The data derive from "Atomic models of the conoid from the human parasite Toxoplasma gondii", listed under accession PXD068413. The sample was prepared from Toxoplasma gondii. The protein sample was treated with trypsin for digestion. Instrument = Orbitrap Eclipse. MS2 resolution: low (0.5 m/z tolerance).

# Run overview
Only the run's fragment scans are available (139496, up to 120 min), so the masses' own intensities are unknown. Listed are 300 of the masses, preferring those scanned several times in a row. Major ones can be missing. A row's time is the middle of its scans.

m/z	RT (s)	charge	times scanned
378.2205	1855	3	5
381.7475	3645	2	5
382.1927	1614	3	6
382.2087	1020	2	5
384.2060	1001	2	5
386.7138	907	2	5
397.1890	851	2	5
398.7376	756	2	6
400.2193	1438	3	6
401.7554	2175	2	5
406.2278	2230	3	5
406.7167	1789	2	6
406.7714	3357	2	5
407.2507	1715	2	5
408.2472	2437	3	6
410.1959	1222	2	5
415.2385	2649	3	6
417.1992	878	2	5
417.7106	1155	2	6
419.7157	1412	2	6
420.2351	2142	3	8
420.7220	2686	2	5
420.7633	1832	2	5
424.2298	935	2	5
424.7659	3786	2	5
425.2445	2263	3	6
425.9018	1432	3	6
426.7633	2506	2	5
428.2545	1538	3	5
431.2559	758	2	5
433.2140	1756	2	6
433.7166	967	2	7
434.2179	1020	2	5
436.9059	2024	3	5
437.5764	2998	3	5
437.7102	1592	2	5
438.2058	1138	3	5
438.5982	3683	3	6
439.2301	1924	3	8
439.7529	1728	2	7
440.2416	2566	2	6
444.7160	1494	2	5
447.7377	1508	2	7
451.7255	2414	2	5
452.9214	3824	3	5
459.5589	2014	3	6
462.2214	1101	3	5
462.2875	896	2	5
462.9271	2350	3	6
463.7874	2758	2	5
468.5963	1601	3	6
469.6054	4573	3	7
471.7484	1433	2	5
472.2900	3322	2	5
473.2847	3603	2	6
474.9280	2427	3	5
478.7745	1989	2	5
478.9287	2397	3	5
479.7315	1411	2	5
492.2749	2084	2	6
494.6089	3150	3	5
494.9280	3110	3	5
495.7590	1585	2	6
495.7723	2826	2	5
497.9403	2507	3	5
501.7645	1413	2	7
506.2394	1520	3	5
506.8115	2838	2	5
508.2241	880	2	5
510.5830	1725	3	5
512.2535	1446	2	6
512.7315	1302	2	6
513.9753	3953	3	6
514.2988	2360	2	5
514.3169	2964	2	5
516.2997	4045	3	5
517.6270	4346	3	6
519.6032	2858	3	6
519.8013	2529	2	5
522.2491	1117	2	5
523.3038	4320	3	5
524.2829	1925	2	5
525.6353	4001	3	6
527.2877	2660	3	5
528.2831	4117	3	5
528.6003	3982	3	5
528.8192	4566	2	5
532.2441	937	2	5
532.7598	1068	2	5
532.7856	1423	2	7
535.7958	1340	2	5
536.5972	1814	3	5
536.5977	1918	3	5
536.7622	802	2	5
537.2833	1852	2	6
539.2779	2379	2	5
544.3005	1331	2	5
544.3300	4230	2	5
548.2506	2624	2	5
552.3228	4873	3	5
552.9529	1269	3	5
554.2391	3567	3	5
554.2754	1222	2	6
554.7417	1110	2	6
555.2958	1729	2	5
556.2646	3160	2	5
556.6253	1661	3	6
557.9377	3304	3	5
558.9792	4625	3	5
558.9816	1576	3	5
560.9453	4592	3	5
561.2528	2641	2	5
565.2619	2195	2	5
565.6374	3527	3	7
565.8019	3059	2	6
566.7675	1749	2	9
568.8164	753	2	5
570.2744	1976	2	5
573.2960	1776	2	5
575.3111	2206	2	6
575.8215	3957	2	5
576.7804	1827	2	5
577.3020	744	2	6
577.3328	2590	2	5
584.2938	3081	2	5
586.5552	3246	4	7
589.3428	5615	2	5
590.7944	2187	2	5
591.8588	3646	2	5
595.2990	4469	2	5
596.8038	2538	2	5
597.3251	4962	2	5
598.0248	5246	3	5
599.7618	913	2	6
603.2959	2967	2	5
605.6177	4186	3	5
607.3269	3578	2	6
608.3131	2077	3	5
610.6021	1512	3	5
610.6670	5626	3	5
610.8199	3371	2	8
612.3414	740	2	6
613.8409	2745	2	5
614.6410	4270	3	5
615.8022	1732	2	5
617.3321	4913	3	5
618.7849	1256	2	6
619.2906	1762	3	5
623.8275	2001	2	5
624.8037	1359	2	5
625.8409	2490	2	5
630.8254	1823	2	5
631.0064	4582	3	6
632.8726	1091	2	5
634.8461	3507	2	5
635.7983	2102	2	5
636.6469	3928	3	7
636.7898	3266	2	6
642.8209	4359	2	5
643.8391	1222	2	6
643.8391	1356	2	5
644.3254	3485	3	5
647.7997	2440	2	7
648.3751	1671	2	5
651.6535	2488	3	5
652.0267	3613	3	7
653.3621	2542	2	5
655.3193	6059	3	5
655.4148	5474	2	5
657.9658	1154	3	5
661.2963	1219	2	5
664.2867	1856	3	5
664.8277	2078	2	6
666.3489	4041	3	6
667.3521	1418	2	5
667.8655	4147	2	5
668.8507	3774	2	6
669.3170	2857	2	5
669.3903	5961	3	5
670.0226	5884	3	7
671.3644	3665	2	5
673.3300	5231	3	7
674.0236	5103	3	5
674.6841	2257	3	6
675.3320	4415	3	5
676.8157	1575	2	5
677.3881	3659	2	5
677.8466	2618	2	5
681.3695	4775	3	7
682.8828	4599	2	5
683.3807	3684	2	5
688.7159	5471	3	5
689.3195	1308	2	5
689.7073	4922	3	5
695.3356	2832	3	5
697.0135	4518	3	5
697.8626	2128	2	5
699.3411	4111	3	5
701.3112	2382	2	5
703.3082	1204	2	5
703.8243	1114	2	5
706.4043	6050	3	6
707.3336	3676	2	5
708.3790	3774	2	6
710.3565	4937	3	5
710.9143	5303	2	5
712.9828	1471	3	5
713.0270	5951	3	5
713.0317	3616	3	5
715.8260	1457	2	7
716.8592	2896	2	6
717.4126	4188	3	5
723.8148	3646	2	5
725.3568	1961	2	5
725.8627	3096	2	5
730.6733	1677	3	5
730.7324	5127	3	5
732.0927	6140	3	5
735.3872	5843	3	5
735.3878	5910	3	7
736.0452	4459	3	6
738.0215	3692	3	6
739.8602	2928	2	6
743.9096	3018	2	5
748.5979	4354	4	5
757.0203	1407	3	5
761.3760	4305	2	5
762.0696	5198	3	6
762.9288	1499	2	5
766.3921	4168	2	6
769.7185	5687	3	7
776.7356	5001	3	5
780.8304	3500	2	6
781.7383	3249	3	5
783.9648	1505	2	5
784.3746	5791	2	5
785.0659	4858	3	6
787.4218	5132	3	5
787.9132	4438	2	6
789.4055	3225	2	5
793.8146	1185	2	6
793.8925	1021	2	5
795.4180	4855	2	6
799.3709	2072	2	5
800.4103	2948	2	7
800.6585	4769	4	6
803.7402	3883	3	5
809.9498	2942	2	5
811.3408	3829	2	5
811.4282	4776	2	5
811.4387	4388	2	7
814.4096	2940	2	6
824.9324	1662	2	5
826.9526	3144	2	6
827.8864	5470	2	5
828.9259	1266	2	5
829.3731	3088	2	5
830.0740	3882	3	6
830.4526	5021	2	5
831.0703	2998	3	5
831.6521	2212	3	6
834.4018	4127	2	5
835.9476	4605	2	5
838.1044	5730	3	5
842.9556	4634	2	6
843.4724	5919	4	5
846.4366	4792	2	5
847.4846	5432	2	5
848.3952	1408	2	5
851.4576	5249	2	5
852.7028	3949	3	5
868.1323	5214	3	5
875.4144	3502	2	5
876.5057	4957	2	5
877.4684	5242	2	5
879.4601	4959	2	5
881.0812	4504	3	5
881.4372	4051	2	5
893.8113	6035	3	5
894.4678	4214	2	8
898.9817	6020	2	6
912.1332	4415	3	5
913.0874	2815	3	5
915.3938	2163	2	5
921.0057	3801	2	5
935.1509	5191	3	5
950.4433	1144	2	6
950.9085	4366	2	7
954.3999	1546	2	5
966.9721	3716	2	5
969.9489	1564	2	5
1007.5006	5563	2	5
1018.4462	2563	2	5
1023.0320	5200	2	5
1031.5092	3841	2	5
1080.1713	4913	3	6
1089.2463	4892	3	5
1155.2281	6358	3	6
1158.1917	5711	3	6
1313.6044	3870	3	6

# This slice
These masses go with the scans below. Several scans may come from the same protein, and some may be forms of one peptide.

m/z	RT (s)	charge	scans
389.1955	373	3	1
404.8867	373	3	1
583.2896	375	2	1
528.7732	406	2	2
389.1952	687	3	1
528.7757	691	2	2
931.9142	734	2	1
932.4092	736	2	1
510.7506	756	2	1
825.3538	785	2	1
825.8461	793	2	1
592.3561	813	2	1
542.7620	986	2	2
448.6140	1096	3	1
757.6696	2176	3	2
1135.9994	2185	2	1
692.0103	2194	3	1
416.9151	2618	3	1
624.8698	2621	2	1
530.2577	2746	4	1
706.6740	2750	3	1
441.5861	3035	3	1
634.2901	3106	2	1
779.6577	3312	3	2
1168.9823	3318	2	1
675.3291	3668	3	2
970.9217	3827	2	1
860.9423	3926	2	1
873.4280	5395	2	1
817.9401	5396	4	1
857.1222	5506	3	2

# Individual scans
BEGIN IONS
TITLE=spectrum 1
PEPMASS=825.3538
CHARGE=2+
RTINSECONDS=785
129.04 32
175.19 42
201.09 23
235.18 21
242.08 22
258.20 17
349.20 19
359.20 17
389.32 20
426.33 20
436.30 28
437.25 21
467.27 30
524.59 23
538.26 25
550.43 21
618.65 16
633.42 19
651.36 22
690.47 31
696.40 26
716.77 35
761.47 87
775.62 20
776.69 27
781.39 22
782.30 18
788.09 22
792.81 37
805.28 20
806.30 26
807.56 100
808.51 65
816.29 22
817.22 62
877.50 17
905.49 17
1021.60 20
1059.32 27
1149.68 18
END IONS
Ranked matches:
  AEGDQEDTNGANVSSR, probability 0.99
Identified fragments: 817.22: parent-NH3++, 175.19: y1, 690.47: y7, 201.09: b2, 816.29: parent-H2O++, 633.42: y6, 349.20: y3, 1149.68: y11, 258.20: b3, 905.49: y9

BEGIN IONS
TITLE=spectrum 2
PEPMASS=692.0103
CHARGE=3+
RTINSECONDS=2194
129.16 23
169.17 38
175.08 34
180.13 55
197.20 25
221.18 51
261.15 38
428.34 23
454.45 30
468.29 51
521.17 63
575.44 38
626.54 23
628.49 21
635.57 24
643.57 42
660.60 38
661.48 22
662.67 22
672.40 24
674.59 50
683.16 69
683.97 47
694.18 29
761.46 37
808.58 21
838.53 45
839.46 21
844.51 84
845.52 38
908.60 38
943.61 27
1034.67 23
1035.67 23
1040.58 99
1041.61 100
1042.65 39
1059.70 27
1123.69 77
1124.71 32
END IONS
Ranked matches:
  TFGSKPGYPVPVTAC[Carbamidomethyl]EAHR, probability 0.90
Identified fragments: 1040.58: y9, 844.51: y7, 521.17: y9++ or b5, 221.18: a2, 468.29: b9++, 838.53: b8, 845.52: y7 iso1, 261.15: b5++, 175.08: y1, 943.61: y8, 197.20: b4++, 672.40: y5, 1034.67: b10, 839.46: b8 iso1

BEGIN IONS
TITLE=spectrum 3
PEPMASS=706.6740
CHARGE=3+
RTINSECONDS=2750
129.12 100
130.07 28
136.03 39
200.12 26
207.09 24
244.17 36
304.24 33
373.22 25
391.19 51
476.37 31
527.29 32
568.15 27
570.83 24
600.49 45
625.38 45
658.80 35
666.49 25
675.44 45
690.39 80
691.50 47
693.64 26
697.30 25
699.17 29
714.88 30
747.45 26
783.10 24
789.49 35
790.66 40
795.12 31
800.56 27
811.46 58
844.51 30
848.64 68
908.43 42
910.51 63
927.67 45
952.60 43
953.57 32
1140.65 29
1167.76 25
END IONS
Ranked matches:
  AKGDAGAFLM[Oxidation]STYVYHNTR, probability 0.90
Identified fragments: 129.12: b3++, 690.39: y5, 691.50: y5 iso1, 952.60: y7, 136.03: imm Y, 789.49: y6, 527.29: y4, 953.57: y7 iso1, 714.88: b14++, 1140.65: y9, 200.12: b2, 373.22: y3-NH3, 570.83: y9++

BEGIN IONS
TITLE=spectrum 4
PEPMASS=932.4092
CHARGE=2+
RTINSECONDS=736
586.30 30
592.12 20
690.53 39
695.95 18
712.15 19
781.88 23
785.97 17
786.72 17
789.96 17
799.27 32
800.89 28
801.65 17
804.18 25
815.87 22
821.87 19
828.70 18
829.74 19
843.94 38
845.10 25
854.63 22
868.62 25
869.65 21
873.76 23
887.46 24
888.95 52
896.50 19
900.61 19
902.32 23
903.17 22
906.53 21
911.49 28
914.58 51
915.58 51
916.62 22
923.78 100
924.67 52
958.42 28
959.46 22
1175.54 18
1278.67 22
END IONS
Ranked matches:
  GRAEGDQEDTN[Deamidated]GANVSSR, probability 0.65
  another sequence or form, probability 0.35
Identified fragments: 923.78: parent-H2O++, 690.53: y7, 586.30: b6, 958.42: b9, 1278.67: y12, 906.53: y9

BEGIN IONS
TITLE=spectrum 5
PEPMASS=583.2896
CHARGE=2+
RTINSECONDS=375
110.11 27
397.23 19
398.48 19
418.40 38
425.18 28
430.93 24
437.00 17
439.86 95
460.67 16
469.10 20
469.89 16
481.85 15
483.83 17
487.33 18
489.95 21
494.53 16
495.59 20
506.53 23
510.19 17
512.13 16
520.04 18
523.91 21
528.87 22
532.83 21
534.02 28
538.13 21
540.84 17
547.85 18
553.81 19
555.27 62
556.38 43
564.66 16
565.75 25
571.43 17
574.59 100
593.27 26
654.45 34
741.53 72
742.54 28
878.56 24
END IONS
Ranked matches:
  TGEHSVHGVSR, probability 0.99
Identified fragments: 574.59: parent-H2O++, 439.86: y8++, 741.53: y7, 555.27: y5, 418.40: y4, 654.45: y6, 742.54: y7 iso1, 425.18: b4, 110.11: imm H, 593.27: b6-H2O, 878.56: y8, 532.83: y10++, 397.23: a4, 512.13: b5

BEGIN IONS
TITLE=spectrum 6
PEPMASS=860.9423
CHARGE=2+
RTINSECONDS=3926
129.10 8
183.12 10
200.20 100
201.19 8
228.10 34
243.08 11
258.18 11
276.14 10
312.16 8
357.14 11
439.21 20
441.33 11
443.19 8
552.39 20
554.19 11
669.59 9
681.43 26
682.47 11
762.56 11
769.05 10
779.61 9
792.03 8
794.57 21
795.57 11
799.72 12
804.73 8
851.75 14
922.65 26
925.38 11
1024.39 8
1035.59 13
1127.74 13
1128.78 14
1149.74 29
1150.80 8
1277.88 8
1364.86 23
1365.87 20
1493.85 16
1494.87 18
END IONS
Ranked matches:
  NIESQNLQLELYEK, probability 0.99
Identified fragments: 200.20: a2, 228.10: b2, 1149.74: y9, 922.65: y7, 681.43: y5, 1364.86: y11, 794.57: y6, 552.39: y4, 1365.87: y11 iso1, 439.21: y3, 1494.87: y12 iso1, 1493.85: y12, 1035.59: y8, 799.72: b7, 258.18: y2-H2O, 357.14: b3, 795.57: y6 iso1, 554.19: b5-H2O, 682.47: y5 iso1, 276.14: y2, 1150.80: y9 iso1, 129.10: y1-H2O, 1277.88: y10

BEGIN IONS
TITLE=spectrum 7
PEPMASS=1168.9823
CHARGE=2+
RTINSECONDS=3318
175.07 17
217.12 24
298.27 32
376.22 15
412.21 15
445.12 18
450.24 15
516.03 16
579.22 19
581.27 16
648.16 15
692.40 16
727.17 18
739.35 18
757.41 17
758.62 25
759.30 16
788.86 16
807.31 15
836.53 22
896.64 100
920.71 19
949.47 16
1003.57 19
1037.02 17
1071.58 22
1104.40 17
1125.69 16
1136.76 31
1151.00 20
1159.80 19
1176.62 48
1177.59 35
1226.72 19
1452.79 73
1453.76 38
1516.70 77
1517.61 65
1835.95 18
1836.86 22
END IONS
Ranked matches:
  DTVEM[Oxidation]TGAPEFC[Carbamidomethyl]M[Oxidation]GSIESSEK, probability 0.90
Identified fragments: 1516.70: y13, 1517.61: y13 iso1, 1176.62: b11-H2O, 1177.59: b11-H2O iso1, 298.27: b3-H2O, 217.12: b2, 836.53: y8, 1159.80: parent-H2O++, 579.22: y5, 445.12: b4, 759.30: y13++, 692.40: y6, 450.24: y4

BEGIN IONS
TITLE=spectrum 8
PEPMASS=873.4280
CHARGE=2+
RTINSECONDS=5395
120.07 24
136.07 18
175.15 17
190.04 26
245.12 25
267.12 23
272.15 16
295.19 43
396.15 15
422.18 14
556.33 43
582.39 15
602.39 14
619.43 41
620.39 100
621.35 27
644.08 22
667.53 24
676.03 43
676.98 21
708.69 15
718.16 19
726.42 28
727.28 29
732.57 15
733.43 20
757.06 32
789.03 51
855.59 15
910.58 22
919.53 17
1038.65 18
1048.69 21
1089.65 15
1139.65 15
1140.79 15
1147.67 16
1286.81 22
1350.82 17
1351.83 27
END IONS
Ranked matches:
  FFTPNTQAIM[Oxidation]WFAR, probability 0.99
Identified fragments: 295.19: b2, 676.03: y11++, 726.42: y5, 267.12: a2, 910.58: y7, 1038.65: y8, 175.15: y1, 1350.82: y11, 1139.65: y9, 396.15: b3

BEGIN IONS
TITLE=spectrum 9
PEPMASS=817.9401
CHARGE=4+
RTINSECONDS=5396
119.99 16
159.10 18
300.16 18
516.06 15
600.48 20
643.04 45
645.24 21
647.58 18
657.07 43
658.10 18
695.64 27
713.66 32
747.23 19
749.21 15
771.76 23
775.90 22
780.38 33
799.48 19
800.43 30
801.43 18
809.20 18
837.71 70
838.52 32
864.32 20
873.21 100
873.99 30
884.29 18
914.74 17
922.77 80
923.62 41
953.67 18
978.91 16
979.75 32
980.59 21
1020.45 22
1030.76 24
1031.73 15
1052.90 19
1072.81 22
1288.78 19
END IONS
Ranked matches:
  IPSDITKEELWLVANGLTPTSEREETLVK, probability 0.90
Identified fragments: 873.21: y16++, 922.77: y17++, 837.71: y15++, 657.07: b11++, 780.38: y14++, 713.66: b12++, 695.64: y12++, 1030.76: b19-H2O++, 1020.45: y27+++, 1052.90: y28+++, 1288.78: y11, 159.10: imm W, 884.29: b16++ or b8, 978.91: y18++

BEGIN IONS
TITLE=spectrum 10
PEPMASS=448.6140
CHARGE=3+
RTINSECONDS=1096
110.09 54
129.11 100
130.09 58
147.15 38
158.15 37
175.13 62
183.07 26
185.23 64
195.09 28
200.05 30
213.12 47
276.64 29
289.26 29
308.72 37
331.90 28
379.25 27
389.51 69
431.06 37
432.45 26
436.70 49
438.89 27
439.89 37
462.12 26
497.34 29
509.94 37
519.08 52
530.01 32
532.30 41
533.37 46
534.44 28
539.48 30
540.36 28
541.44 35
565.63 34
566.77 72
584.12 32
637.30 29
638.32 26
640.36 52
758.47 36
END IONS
Ranked matches:
  VLIAGIHVTHKR, probability 0.99
Identified fragments: 566.77: y10++, 389.51: y6++, 185.23: a2, 175.13: y1, 110.09: imm H, 640.36: y5, 213.12: b2, 509.94: y9++, 541.44: y4, 195.09: b2-H2O, 379.25: b4-H2O

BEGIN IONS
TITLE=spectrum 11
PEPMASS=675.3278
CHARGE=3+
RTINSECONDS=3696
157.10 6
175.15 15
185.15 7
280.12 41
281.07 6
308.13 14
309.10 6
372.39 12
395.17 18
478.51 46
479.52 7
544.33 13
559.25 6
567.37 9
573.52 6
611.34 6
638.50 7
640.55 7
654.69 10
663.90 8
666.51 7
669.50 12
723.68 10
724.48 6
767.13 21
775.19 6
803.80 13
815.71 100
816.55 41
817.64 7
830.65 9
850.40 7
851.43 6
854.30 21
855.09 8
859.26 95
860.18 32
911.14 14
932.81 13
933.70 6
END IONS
Ranked matches:
  C[Carbamidomethyl]FSPSGLERPQGTGFLDR, probability 0.90
Identified fragments: 815.71: y15++, 859.26: y16++, 280.12: a2, 767.13: y14++, 395.17: b3, 175.15: y1, 308.13: b2, 932.81: y17++, 544.33: y15+++, 669.50: parent-H2O+++, 723.68: y13++, 638.50: y11++, 157.10: y1-H2O

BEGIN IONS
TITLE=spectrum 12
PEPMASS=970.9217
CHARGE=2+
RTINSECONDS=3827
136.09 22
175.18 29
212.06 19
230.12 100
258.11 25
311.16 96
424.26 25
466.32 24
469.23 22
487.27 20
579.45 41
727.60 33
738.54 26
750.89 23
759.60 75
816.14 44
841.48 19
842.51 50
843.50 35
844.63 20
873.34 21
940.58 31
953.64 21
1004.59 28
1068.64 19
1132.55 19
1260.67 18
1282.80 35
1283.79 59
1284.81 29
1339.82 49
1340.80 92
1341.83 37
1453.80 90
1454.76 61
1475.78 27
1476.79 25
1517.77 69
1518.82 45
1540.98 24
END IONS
Ranked matches:
  YM[Oxidation]LPC[Carbamidomethyl]QQYM[Oxidation]DLYQR, probability 0.99
Identified fragments: 311.16: b2, 759.60: y11++, 1517.77: y11, 1518.82: y11 iso1, 816.14: y12++, 579.45: y4, 175.18: y1, 1004.59: y7, 1475.78: b11, 424.26: b3, 1476.79: b11 iso1, 466.32: y3, 841.48: y6, 1132.55: y8, 1260.67: y9

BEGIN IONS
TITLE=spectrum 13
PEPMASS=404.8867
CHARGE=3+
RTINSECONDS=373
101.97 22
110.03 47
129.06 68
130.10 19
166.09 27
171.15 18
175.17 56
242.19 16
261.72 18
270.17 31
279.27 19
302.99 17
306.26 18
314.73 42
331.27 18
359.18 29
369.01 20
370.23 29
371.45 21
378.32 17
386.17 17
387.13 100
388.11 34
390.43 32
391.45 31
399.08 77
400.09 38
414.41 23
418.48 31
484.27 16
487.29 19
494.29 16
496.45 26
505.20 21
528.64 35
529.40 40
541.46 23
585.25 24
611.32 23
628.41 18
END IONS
Ranked matches:
  RTEPTPAERR, probability 0.99
Identified fragments: 387.13: b3, 399.08: parent-H2O+++, 129.06: a1, 175.17: y1, 314.73: y5++, 528.64: y9++, 388.11: b3 iso1, 359.18: a3, 166.09: y2++, 585.25: b5, 628.41: y5, 331.27: y2, 484.27: b4

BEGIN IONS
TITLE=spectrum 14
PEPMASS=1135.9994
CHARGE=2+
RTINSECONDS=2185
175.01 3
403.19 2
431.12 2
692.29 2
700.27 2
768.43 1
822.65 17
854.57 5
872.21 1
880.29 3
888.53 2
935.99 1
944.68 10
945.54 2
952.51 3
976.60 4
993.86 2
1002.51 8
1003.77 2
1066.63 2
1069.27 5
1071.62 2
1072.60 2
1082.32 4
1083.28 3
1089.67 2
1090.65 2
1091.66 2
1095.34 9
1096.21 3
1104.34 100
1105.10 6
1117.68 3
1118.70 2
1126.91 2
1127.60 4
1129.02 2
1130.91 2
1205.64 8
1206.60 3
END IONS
Ranked matches:
  FGDEDAAVREDNLM[Oxidation]SGQTSGR, probability 0.90
Identified fragments: 944.68: b9-NH3, 1205.64: b11, 854.57: y16++, 976.60: y18++, 1206.60: b11 iso1, 175.01: y1, 952.51: y9, 1126.91: parent-H2O++, 692.29: y7, 945.54: b9-NH3 iso1

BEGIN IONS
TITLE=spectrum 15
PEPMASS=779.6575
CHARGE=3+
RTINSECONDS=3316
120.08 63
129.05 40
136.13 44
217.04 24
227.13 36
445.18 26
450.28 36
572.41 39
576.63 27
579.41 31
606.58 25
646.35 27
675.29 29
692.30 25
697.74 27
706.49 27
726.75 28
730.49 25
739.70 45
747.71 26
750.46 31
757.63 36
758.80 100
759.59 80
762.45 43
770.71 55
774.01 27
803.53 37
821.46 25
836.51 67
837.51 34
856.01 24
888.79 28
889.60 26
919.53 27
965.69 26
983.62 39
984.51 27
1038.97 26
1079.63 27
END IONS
Same neutral mass as scan 7, at another charge and at about the same time. The peaks in common include scan 7's b4, y4, y5, y8 and y13++.
Ranked matches:
  DTVEM[Oxidation]TGAPEFC[Carbamidomethyl]M[Oxidation]GSIESSEK, probability 0.99
Identified fragments: 758.80: y13++, 836.51: y8, 120.08: imm F, 762.45: y7-NH3, 572.41: y10++, 983.62: y9, 450.28: y4, 837.51: y8 iso1, 750.46: b7, 579.41: y5, 675.29: b6-H2O, 774.01: parent-H2O+++, 984.51: y9 iso1, 445.18: b4, 821.46: b8

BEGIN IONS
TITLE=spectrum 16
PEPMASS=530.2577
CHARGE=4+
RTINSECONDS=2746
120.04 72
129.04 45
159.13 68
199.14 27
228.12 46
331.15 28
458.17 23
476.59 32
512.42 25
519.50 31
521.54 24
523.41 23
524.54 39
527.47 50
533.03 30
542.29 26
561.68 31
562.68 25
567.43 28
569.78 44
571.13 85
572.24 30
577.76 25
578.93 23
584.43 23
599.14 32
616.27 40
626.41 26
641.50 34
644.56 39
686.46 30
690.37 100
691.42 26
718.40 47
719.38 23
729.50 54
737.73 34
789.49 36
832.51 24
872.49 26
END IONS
The same neutral mass as scan 3, in a different charge state and at about the same time. Shared peaks include scan 3's b3++, y5 and y6.
Ranked matches:
  AKGDAGAFLM[Oxidation]STYVYHNTR, probability 0.99
Identified fragments: 690.37: y5, 571.13: y9++ or b7, 120.04: imm F, 527.47: y4 or y8++, 718.40: b8, 129.04: b3++, 644.56: y10++, 789.49: y6, 691.42: y5 iso1, 719.38: b8 iso1

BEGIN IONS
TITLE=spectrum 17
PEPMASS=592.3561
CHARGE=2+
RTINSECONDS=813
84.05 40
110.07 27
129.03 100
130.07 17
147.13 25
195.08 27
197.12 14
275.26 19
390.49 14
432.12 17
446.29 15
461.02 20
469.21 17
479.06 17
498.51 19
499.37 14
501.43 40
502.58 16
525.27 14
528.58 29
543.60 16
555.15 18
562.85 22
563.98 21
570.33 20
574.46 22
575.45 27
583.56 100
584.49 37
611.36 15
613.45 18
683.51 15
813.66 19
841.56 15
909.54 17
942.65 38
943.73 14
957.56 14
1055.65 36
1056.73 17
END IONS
Ranked matches:
  KLEAIQPEKK, probability 0.99
Identified fragments: 583.56: parent-H2O++, 129.03: y1-H2O, 501.43: y4, 942.65: y8, 1055.65: y9, 528.58: y9++, 147.13: y1, 813.66: y7, 275.26: y2, 1056.73: y9 iso1, 909.54: b8, 502.58: y4 iso1, 611.36: y5-H2O, 683.51: b6, 943.73: y8 iso1

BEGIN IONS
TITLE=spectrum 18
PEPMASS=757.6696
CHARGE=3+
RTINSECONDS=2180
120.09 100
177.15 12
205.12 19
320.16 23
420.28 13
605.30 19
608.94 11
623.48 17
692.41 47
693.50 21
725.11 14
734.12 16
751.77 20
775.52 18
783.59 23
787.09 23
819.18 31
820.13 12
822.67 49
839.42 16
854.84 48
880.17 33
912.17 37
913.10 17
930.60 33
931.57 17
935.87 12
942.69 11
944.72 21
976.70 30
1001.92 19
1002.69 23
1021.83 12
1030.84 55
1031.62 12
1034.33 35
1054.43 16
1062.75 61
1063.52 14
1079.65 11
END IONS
Same neutral mass as scan 14, at another charge and at about the same time. Shared peaks include scan 14's y7, y16++ and y18++.
Ranked matches:
  FGDEDAAVREDNLM[Oxidation]SGQTSGR, probability 0.99
Identified fragments: 120.09: imm F, 1062.75: y20++, 854.84: y16++, 692.41: y7, 912.17: y17++, 1034.33: y19++, 819.18: y15++, 976.70: y18++, 783.59: y14++, 320.16: b3, 693.50: y7 iso1, 751.77: parent-H2O+++, 205.12: b2, 605.30: y6, 734.12: y13++, 839.42: y8, 420.28: y4, 177.15: a2

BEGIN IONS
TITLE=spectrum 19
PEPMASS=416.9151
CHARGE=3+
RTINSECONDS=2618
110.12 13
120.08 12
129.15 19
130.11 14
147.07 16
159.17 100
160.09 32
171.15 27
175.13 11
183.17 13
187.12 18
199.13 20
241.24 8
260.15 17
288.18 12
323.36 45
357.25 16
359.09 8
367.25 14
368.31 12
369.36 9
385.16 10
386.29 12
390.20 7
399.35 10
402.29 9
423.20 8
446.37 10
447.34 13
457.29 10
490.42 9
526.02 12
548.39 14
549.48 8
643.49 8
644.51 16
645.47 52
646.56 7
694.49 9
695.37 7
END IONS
Ranked matches:
  VVASLHDGLPIK, probability 0.99
Identified fragments: 171.15: a2, 199.13: b2, 260.15: y2, 357.25: y3, 147.07: y1, 110.12: imm H, 526.02: y10++, 490.42: y9++

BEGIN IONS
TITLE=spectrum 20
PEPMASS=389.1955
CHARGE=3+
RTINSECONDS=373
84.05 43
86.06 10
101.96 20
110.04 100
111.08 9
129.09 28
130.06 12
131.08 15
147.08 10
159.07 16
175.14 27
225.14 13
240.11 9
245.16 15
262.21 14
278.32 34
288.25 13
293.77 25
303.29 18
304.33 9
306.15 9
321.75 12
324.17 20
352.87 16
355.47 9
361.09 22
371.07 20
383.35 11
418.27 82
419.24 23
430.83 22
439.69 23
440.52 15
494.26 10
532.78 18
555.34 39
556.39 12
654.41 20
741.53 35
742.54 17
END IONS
Same neutral mass as scan 5, at another charge and at about the same time. The peaks in common include that scan's y4, y5, y6, y7, y8++ and y10++.
Ranked matches:
  TGEHSVHGVSR, probability 0.99
Identified fragments: 110.04: imm H, 418.27: y4, 555.34: y5, 741.53: y7, 278.32: y5++, 175.14: y1, 439.69: y8++, 419.24: y4 iso1, 654.41: y6, 532.78: y10++, 742.54: y7 iso1, 159.07: b2, 245.16: y2-NH3, 131.08: a2, 262.21: y2, 556.39: y5 iso1, 383.35: parent-H2O+++, 494.26: b5-H2O, 306.15: b6++

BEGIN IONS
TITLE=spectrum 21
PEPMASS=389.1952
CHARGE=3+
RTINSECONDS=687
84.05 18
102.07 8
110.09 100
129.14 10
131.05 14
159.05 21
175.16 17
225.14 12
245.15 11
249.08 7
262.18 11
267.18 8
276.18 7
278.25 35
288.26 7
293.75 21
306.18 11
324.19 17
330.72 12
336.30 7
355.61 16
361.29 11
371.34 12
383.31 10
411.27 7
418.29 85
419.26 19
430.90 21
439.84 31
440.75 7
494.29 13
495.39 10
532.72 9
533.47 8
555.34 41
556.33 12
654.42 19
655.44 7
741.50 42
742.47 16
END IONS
The same neutral mass as scan 5, in a different charge state, but 5 min later. Recurring here: that scan's y4, y5, y6, y7, y8++ and y10++.
Ranked matches:
  TGEHSVHGVSR, probability 0.99
Identified fragments: 110.09: imm H, 418.29: y4, 741.50: y7, 555.34: y5, 278.25: y5++, 439.84: y8++, 159.05: b2, 293.75: y8+++, 430.90: y8-H2O++, 419.26: y4 iso1, 654.42: y6, 175.16: y1, 742.47: y7 iso1, 355.61: y10+++, 131.05: a2, 371.34: y7++, 556.33: y5 iso1, 245.15: y2-NH3, 361.29: y3, 306.18: b6++, 262.18: y2, 383.31: parent-H2O+++, 532.72: y10++, 655.44: y6 iso1, 288.26: b3

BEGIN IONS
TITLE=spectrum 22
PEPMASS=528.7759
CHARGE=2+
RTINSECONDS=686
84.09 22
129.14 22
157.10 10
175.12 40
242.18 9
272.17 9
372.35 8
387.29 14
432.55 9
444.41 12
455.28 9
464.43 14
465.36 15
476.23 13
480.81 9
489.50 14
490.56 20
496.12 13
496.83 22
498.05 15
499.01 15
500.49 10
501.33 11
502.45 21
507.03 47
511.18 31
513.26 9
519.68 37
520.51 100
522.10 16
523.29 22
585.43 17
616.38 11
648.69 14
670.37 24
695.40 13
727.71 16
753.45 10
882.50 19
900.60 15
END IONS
Compared with scan 13, the neutral mass is about 156.10 Da lighter. The peaks in common include that scan's b3, b5 and y1.
Ranked matches:
  RTEPTPAER, probability 0.90
Identified fragments: 175.12: y1, 519.68: parent-H2O++, 670.37: y6, 129.14: a1, 882.50: b8, 585.43: b5, 900.60: y8, 387.29: b3, 157.10: y1-H2O, 753.45: b7, 455.28: y4-NH3

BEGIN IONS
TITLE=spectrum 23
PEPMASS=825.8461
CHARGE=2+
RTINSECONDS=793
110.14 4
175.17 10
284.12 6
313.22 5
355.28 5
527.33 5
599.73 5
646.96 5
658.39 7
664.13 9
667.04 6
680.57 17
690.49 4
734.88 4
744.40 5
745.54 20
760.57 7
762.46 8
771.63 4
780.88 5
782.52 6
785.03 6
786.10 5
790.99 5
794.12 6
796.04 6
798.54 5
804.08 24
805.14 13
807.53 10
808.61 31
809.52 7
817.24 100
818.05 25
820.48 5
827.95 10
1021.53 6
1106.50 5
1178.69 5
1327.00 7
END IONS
Ranked matches:
  AEGDQEDTN[Deamidated]GANVSSR, probability 0.65
  another sequence or form, probability 0.35
Identified fragments: 817.24: parent-H2O++, 745.54: b7, 175.17: y1, 1021.53: y10, 355.28: b4-H2O, 690.49: y7

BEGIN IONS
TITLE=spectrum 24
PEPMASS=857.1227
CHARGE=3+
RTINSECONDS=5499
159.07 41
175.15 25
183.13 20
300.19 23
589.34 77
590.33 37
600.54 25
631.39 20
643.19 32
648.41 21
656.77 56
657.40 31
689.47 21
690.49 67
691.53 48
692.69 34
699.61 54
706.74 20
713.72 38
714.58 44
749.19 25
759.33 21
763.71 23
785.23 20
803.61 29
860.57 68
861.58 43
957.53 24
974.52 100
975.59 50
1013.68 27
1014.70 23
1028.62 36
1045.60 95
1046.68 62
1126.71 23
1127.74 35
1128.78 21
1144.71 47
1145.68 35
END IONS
Relative to scan 9, the neutral mass is about 699.39 Da lighter. Recurring here: that scan's b11++ and b12++. Shifted by that mass: that scan's y11 to 589.34 (y5 here).
Ranked matches:
  IPSDITKEELWLVANGLTPTSER, probability 0.99
Identified fragments: 974.52: y9, 1045.60: y10, 589.34: y5, 860.57: y8, 690.49: y6, 1046.68: y10 iso1, 656.77: b11++, 975.59: y9 iso1, 1144.71: y11, 861.58: y8 iso1, 159.07: imm W, 713.72: b12++, 590.33: y5 iso1, 1145.68: y11 iso1, 803.61: y7, 1013.68: b9, 175.15: y1, 957.53: y9-NH3, 1126.71: b10, 183.13: a2

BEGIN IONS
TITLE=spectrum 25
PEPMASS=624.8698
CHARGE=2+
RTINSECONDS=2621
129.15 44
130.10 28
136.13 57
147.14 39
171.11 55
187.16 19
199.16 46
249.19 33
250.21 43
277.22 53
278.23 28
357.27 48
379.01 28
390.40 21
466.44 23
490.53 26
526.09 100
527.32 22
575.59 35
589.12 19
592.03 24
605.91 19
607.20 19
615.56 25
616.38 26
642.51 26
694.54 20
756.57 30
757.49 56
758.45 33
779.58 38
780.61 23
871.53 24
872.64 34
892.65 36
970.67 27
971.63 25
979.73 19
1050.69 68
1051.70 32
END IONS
The same neutral mass as scan 19, at another charge and at about the same time. The peaks in common include that scan's b2, y1, y9++ and y10++.
Ranked matches:
  VVASLHDGLPIK, probability 0.99
Identified fragments: 526.09: y10++, 1050.69: y10, 171.11: a2, 357.27: y3 or b4, 199.16: b2, 129.15: y1-H2O, 147.14: y1, 779.58: y7, 892.65: y8, 575.59: y11++, 1051.70: y10 iso1, 490.53: y9++, 642.51: y6, 780.61: y7 iso1, 390.40: y7++ or b8++, 694.54: a7, 979.73: y9, 607.20: b6

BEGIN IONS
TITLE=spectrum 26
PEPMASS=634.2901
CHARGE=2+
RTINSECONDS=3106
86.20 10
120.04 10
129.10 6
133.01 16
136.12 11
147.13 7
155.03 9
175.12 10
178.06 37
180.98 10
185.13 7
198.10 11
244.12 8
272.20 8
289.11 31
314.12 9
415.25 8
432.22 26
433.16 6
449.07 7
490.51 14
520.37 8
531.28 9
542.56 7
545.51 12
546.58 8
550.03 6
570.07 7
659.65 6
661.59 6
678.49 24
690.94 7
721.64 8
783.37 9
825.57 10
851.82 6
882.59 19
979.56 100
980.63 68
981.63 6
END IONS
Ranked matches:
  C[Carbamidomethyl]QPGFFVPC[Carbamidomethyl]R, probability 0.99
Identified fragments: 979.56: y8, 980.63: y8 iso1, 289.11: b2, 432.22: y3, 678.49: y5, 882.59: y7, 133.01: a1, 490.51: y8++, 120.04: imm F, 175.12: y1, 825.57: y6, 531.28: y4, 415.25: a4 or y3-NH3, 272.20: b2-NH3, 433.16: y3 iso1

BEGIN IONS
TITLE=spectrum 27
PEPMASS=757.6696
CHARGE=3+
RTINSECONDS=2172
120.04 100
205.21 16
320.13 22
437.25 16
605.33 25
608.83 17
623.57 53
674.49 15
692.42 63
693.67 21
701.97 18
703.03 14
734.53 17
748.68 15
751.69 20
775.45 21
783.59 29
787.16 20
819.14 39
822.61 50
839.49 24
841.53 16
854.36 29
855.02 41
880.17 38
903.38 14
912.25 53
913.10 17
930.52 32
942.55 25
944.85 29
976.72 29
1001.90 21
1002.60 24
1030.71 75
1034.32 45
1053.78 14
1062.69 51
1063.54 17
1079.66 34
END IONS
The same precursor as scan 18 and at about the same time. Shared peaks include that scan's y8, y14++, y15++, y16++, y17++, y18++, y19++ and y20++.
Ranked matches:
  FGDEDAAVREDNLM[Oxidation]SGQTSGR, probability 0.99
Identified fragments: 120.04: imm F, 692.42: y7, 912.25: y17++, 1062.69: y20++, 1034.32: y19++, 819.14: y15++, 854.36: y16++, 976.72: y18++, 783.59: y14++, 605.33: y6, 839.49: y8, 320.13: b3, 751.69: parent-H2O+++, 205.21: b2, 674.49: y7-H2O

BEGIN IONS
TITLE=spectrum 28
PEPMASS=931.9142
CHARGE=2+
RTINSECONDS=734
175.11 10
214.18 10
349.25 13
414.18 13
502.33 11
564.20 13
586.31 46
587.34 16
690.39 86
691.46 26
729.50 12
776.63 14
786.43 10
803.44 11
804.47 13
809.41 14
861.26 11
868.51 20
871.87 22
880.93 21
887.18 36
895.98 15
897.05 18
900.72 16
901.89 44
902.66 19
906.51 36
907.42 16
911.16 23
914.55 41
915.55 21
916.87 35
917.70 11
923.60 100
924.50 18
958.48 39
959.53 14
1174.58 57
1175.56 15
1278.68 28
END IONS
Relative to scan 1, the neutral mass is about 213.12 Da heavier. Shared peaks include scan 1's y1, y3 and y7. Moved by the same mass: scan 1's b2 to 414.18 (b4 here).
Ranked matches:
  GRAEGDQEDTNGANVSSR, probability 0.90
Identified fragments: 690.39: y7, 586.31: b6, 958.48: b9, 691.46: y7 iso1, 587.34: b6 iso1, 959.53: b9 iso1, 804.47: y8, 349.25: y3, 414.18: b4, 175.11: y1, 786.43: y8-H2O, 214.18: b2

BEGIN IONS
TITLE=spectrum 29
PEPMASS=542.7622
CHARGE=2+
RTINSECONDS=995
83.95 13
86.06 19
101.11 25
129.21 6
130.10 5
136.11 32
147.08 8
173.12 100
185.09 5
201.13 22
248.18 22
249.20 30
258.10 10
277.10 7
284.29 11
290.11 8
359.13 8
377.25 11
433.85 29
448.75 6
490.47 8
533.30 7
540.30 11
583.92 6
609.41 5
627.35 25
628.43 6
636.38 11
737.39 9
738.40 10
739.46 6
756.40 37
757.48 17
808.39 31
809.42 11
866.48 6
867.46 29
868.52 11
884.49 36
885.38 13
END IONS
Ranked matches:
  SLQESYETK, probability 0.99
Identified fragments: 173.12: a2, 756.40: y6, 884.49: y7, 136.11: imm Y, 867.46: y7-NH3, 433.85: y7-H2O++, 627.35: y5, 248.18: y2, 201.13: b2, 86.06: imm L/I, 757.48: y6 iso1, 885.38: y7 iso1, 868.52: y7-NH3 iso1, 540.30: y4, 377.25: y3, 738.40: y6-H2O, 147.08: y1, 490.47: y8-H2O++, 628.43: y5 iso1, 129.21: y1-H2O, 866.48: y7-H2O, 739.46: y6-H2O iso1, 609.41: y5-H2O

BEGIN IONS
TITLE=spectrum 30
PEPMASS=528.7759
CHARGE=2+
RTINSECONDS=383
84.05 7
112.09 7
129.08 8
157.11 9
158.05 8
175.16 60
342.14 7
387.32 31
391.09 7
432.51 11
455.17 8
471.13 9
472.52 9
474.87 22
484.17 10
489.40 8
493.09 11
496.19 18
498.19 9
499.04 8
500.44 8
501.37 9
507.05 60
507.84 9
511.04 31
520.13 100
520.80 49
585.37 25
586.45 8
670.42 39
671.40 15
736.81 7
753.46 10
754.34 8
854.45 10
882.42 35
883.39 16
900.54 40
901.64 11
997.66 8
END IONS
Same precursor as scan 22, but 5 min earlier. Shared peaks include that scan's b3, b5, b7, b8, y1, y6 and y8.
Ranked matches:
  RTEPTPAER, probability 0.95
Identified fragments: 520.13: parent-H2O++, 175.16: y1, 900.54: y8, 670.42: y6, 882.42: b8, 387.32: b3, 585.37: b5, 883.39: b8 iso1, 671.40: y6 iso1, 901.64: y8 iso1, 753.46: b7, 484.17: b4, 157.11: y1-H2O, 586.45: b5 iso1, 129.08: a1, 455.17: y4-NH3

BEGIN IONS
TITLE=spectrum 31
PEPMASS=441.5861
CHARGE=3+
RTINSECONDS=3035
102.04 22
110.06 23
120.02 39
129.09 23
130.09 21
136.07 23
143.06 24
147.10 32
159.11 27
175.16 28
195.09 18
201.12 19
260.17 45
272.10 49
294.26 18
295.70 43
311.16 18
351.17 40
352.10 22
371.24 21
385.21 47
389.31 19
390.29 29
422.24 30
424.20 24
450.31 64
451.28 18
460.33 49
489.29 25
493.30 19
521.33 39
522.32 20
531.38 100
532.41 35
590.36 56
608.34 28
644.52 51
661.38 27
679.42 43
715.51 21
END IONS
Ranked matches:
  HGVGVASALAAEIK, probability 0.99
Identified fragments: 531.38: y5, 450.31: b5, 644.52: y6, 460.33: y4, 260.17: y2, 679.42: b8, 295.70: b7-H2O++, 351.17: b4, 521.33: b6, 147.10: y1, 608.34: b7, 661.38: b8-H2O, 129.09: y1-H2O, 110.06: imm H, 715.51: y7, 371.24: y3-H2O, 493.30: a6, 389.31: y3, 451.28: b5 iso1, 294.26: b3, 195.09: b2

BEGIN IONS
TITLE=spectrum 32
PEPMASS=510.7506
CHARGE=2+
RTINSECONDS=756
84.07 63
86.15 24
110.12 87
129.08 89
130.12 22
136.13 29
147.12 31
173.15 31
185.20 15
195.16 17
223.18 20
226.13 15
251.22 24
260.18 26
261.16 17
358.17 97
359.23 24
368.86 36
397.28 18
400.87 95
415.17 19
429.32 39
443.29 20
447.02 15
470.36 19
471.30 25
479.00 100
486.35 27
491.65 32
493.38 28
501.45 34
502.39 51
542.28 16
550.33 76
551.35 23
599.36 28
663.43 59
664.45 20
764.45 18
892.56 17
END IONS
Ranked matches:
  YGHLAAM[Oxidation]NK, probability 0.99
Identified fragments: 358.17: b3, 400.87: y7++, 129.08: y1-H2O, 110.12: imm H, 550.33: y5, 663.43: y6, 429.32: y8++, 501.45: parent-H2O++, 147.12: y1, 471.30: b4, 86.15: imm L/I, 359.23: b3 iso1, 551.35: y5 iso1, 664.45: y6 iso1, 443.29: a4, 261.16: y2, 542.28: b5

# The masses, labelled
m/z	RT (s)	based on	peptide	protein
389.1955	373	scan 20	TGEHSVHGVSR	Uncharacterized protein (S8GQZ4)
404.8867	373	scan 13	RTEPTPAERR	Uncharacterized protein (S8GQZ4)
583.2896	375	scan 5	TGEHSVHGVSR	Uncharacterized protein (S8GQZ4)
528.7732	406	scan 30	RTEPTPAER	Uncharacterized protein (S8GQZ4)
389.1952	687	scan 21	TGEHSVHGVSR	Uncharacterized protein (S8GQZ4)
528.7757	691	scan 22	RTEPTPAER	Uncharacterized protein (S8GQZ4)
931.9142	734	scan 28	GRAEGDQEDTNGANVSSR	Uncharacterized protein (S8GQZ4)
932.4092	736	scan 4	GRAEGDQEDTN[Deamidated]GANVSSR (uncertain)	Uncharacterized protein (S8GQZ4), if the peptide is right
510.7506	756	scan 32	YGHLAAM[Oxidation]NK	Uncharacterized protein (S8GQZ4)
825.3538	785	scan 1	AEGDQEDTNGANVSSR	Uncharacterized protein (S8GQZ4)
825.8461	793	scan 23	AEGDQEDTN[Deamidated]GANVSSR (uncertain)	Uncharacterized protein (S8GQZ4), if the peptide is right
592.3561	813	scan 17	KLEAIQPEKK	Elongation factor P, putative (S8GD46)
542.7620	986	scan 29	SLQESYETK	Inositol polyphosphate-related phosphatase domain-containing protein (S8GNW3)
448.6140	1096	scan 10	VLIAGIHVTHKR	Inositol polyphosphate-related phosphatase domain-containing protein (S8GNW3)
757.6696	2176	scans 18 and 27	FGDEDAAVREDNLM[Oxidation]SGQTSGR	Uncharacterized protein (S8GQZ4)
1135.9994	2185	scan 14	FGDEDAAVREDNLM[Oxidation]SGQTSGR	Uncharacterized protein (S8GQZ4)
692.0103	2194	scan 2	TFGSKPGYPVPVTAC[Carbamidomethyl]EAHR	Inositol polyphosphate-related phosphatase domain-containing protein (S8GNW3)
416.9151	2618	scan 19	VVASLHDGLPIK	Elongation factor P, putative (S8GD46)
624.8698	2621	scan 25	VVASLHDGLPIK	Elongation factor P, putative (S8GD46)
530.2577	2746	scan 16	AKGDAGAFLM[Oxidation]STYVYHNTR	Inositol polyphosphate-related phosphatase domain-containing protein (S8GNW3)
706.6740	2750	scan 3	AKGDAGAFLM[Oxidation]STYVYHNTR	Inositol polyphosphate-related phosphatase domain-containing protein (S8GNW3)
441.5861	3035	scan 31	HGVGVASALAAEIK	Uncharacterized protein (S8GQZ4)
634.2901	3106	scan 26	C[Carbamidomethyl]QPGFFVPC[Carbamidomethyl]R	Uncharacterized protein (S8GQZ4)
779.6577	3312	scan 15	DTVEM[Oxidation]TGAPEFC[Carbamidomethyl]M[Oxidation]GSIESSEK	Inositol polyphosphate-related phosphatase domain-containing protein (S8GNW3)
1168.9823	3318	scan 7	DTVEM[Oxidation]TGAPEFC[Carbamidomethyl]M[Oxidation]GSIESSEK	Inositol polyphosphate-related phosphatase domain-containing protein (S8GNW3)
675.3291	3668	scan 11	C[Carbamidomethyl]FSPSGLERPQGTGFLDR	Inositol polyphosphate-related phosphatase domain-containing protein (S8GNW3)
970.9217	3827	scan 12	YM[Oxidation]LPC[Carbamidomethyl]QQYM[Oxidation]DLYQR	Uncharacterized protein (S8GQZ4)
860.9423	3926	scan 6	NIESQNLQLELYEK	Uncharacterized protein (S8GQZ4)
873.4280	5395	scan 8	FFTPNTQAIM[Oxidation]WFAR	Inositol polyphosphate-related phosphatase domain-containing protein (S8GNW3)
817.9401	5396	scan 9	IPSDITKEELWLVANGLTPTSEREETLVK	Inositol polyphosphate-related phosphatase domain-containing protein (S8GNW3)
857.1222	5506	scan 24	IPSDITKEELWLVANGLTPTSER	Inositol polyphosphate-related phosphatase domain-containing protein (S8GNW3)

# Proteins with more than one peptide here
- Scans 1, 5, 6, 12, 13, 14, 18, 20, 21, 22, 26, 27, 28, 30, 31 and 32: 11 peptides of Uncharacterized protein (TGME49_287220, S8GQZ4). These scans cover residues 42-51, 58-71, 74-97, 152-190, 282-301 and 327-340 of its 585 residues. Scans 4 and 23 may belong here too.
- Scans 2, 3, 7, 8, 9, 10, 11, 15, 16, 24 and 29: 9 peptides of Inositol polyphosphate-related phosphatase domain-containing protein (TGME49_202200, S8GNW3). These scans cover residues 257-304, 504-538, 553-564, 642-650, 729-746 and 751-769 of its 793 residues.
- Scans 17, 19 and 25: 2 peptides of Elongation factor P, putative (TGME49_309010, S8GD46). These scans cover residues 161-170 and 216-227 of its 242 residues.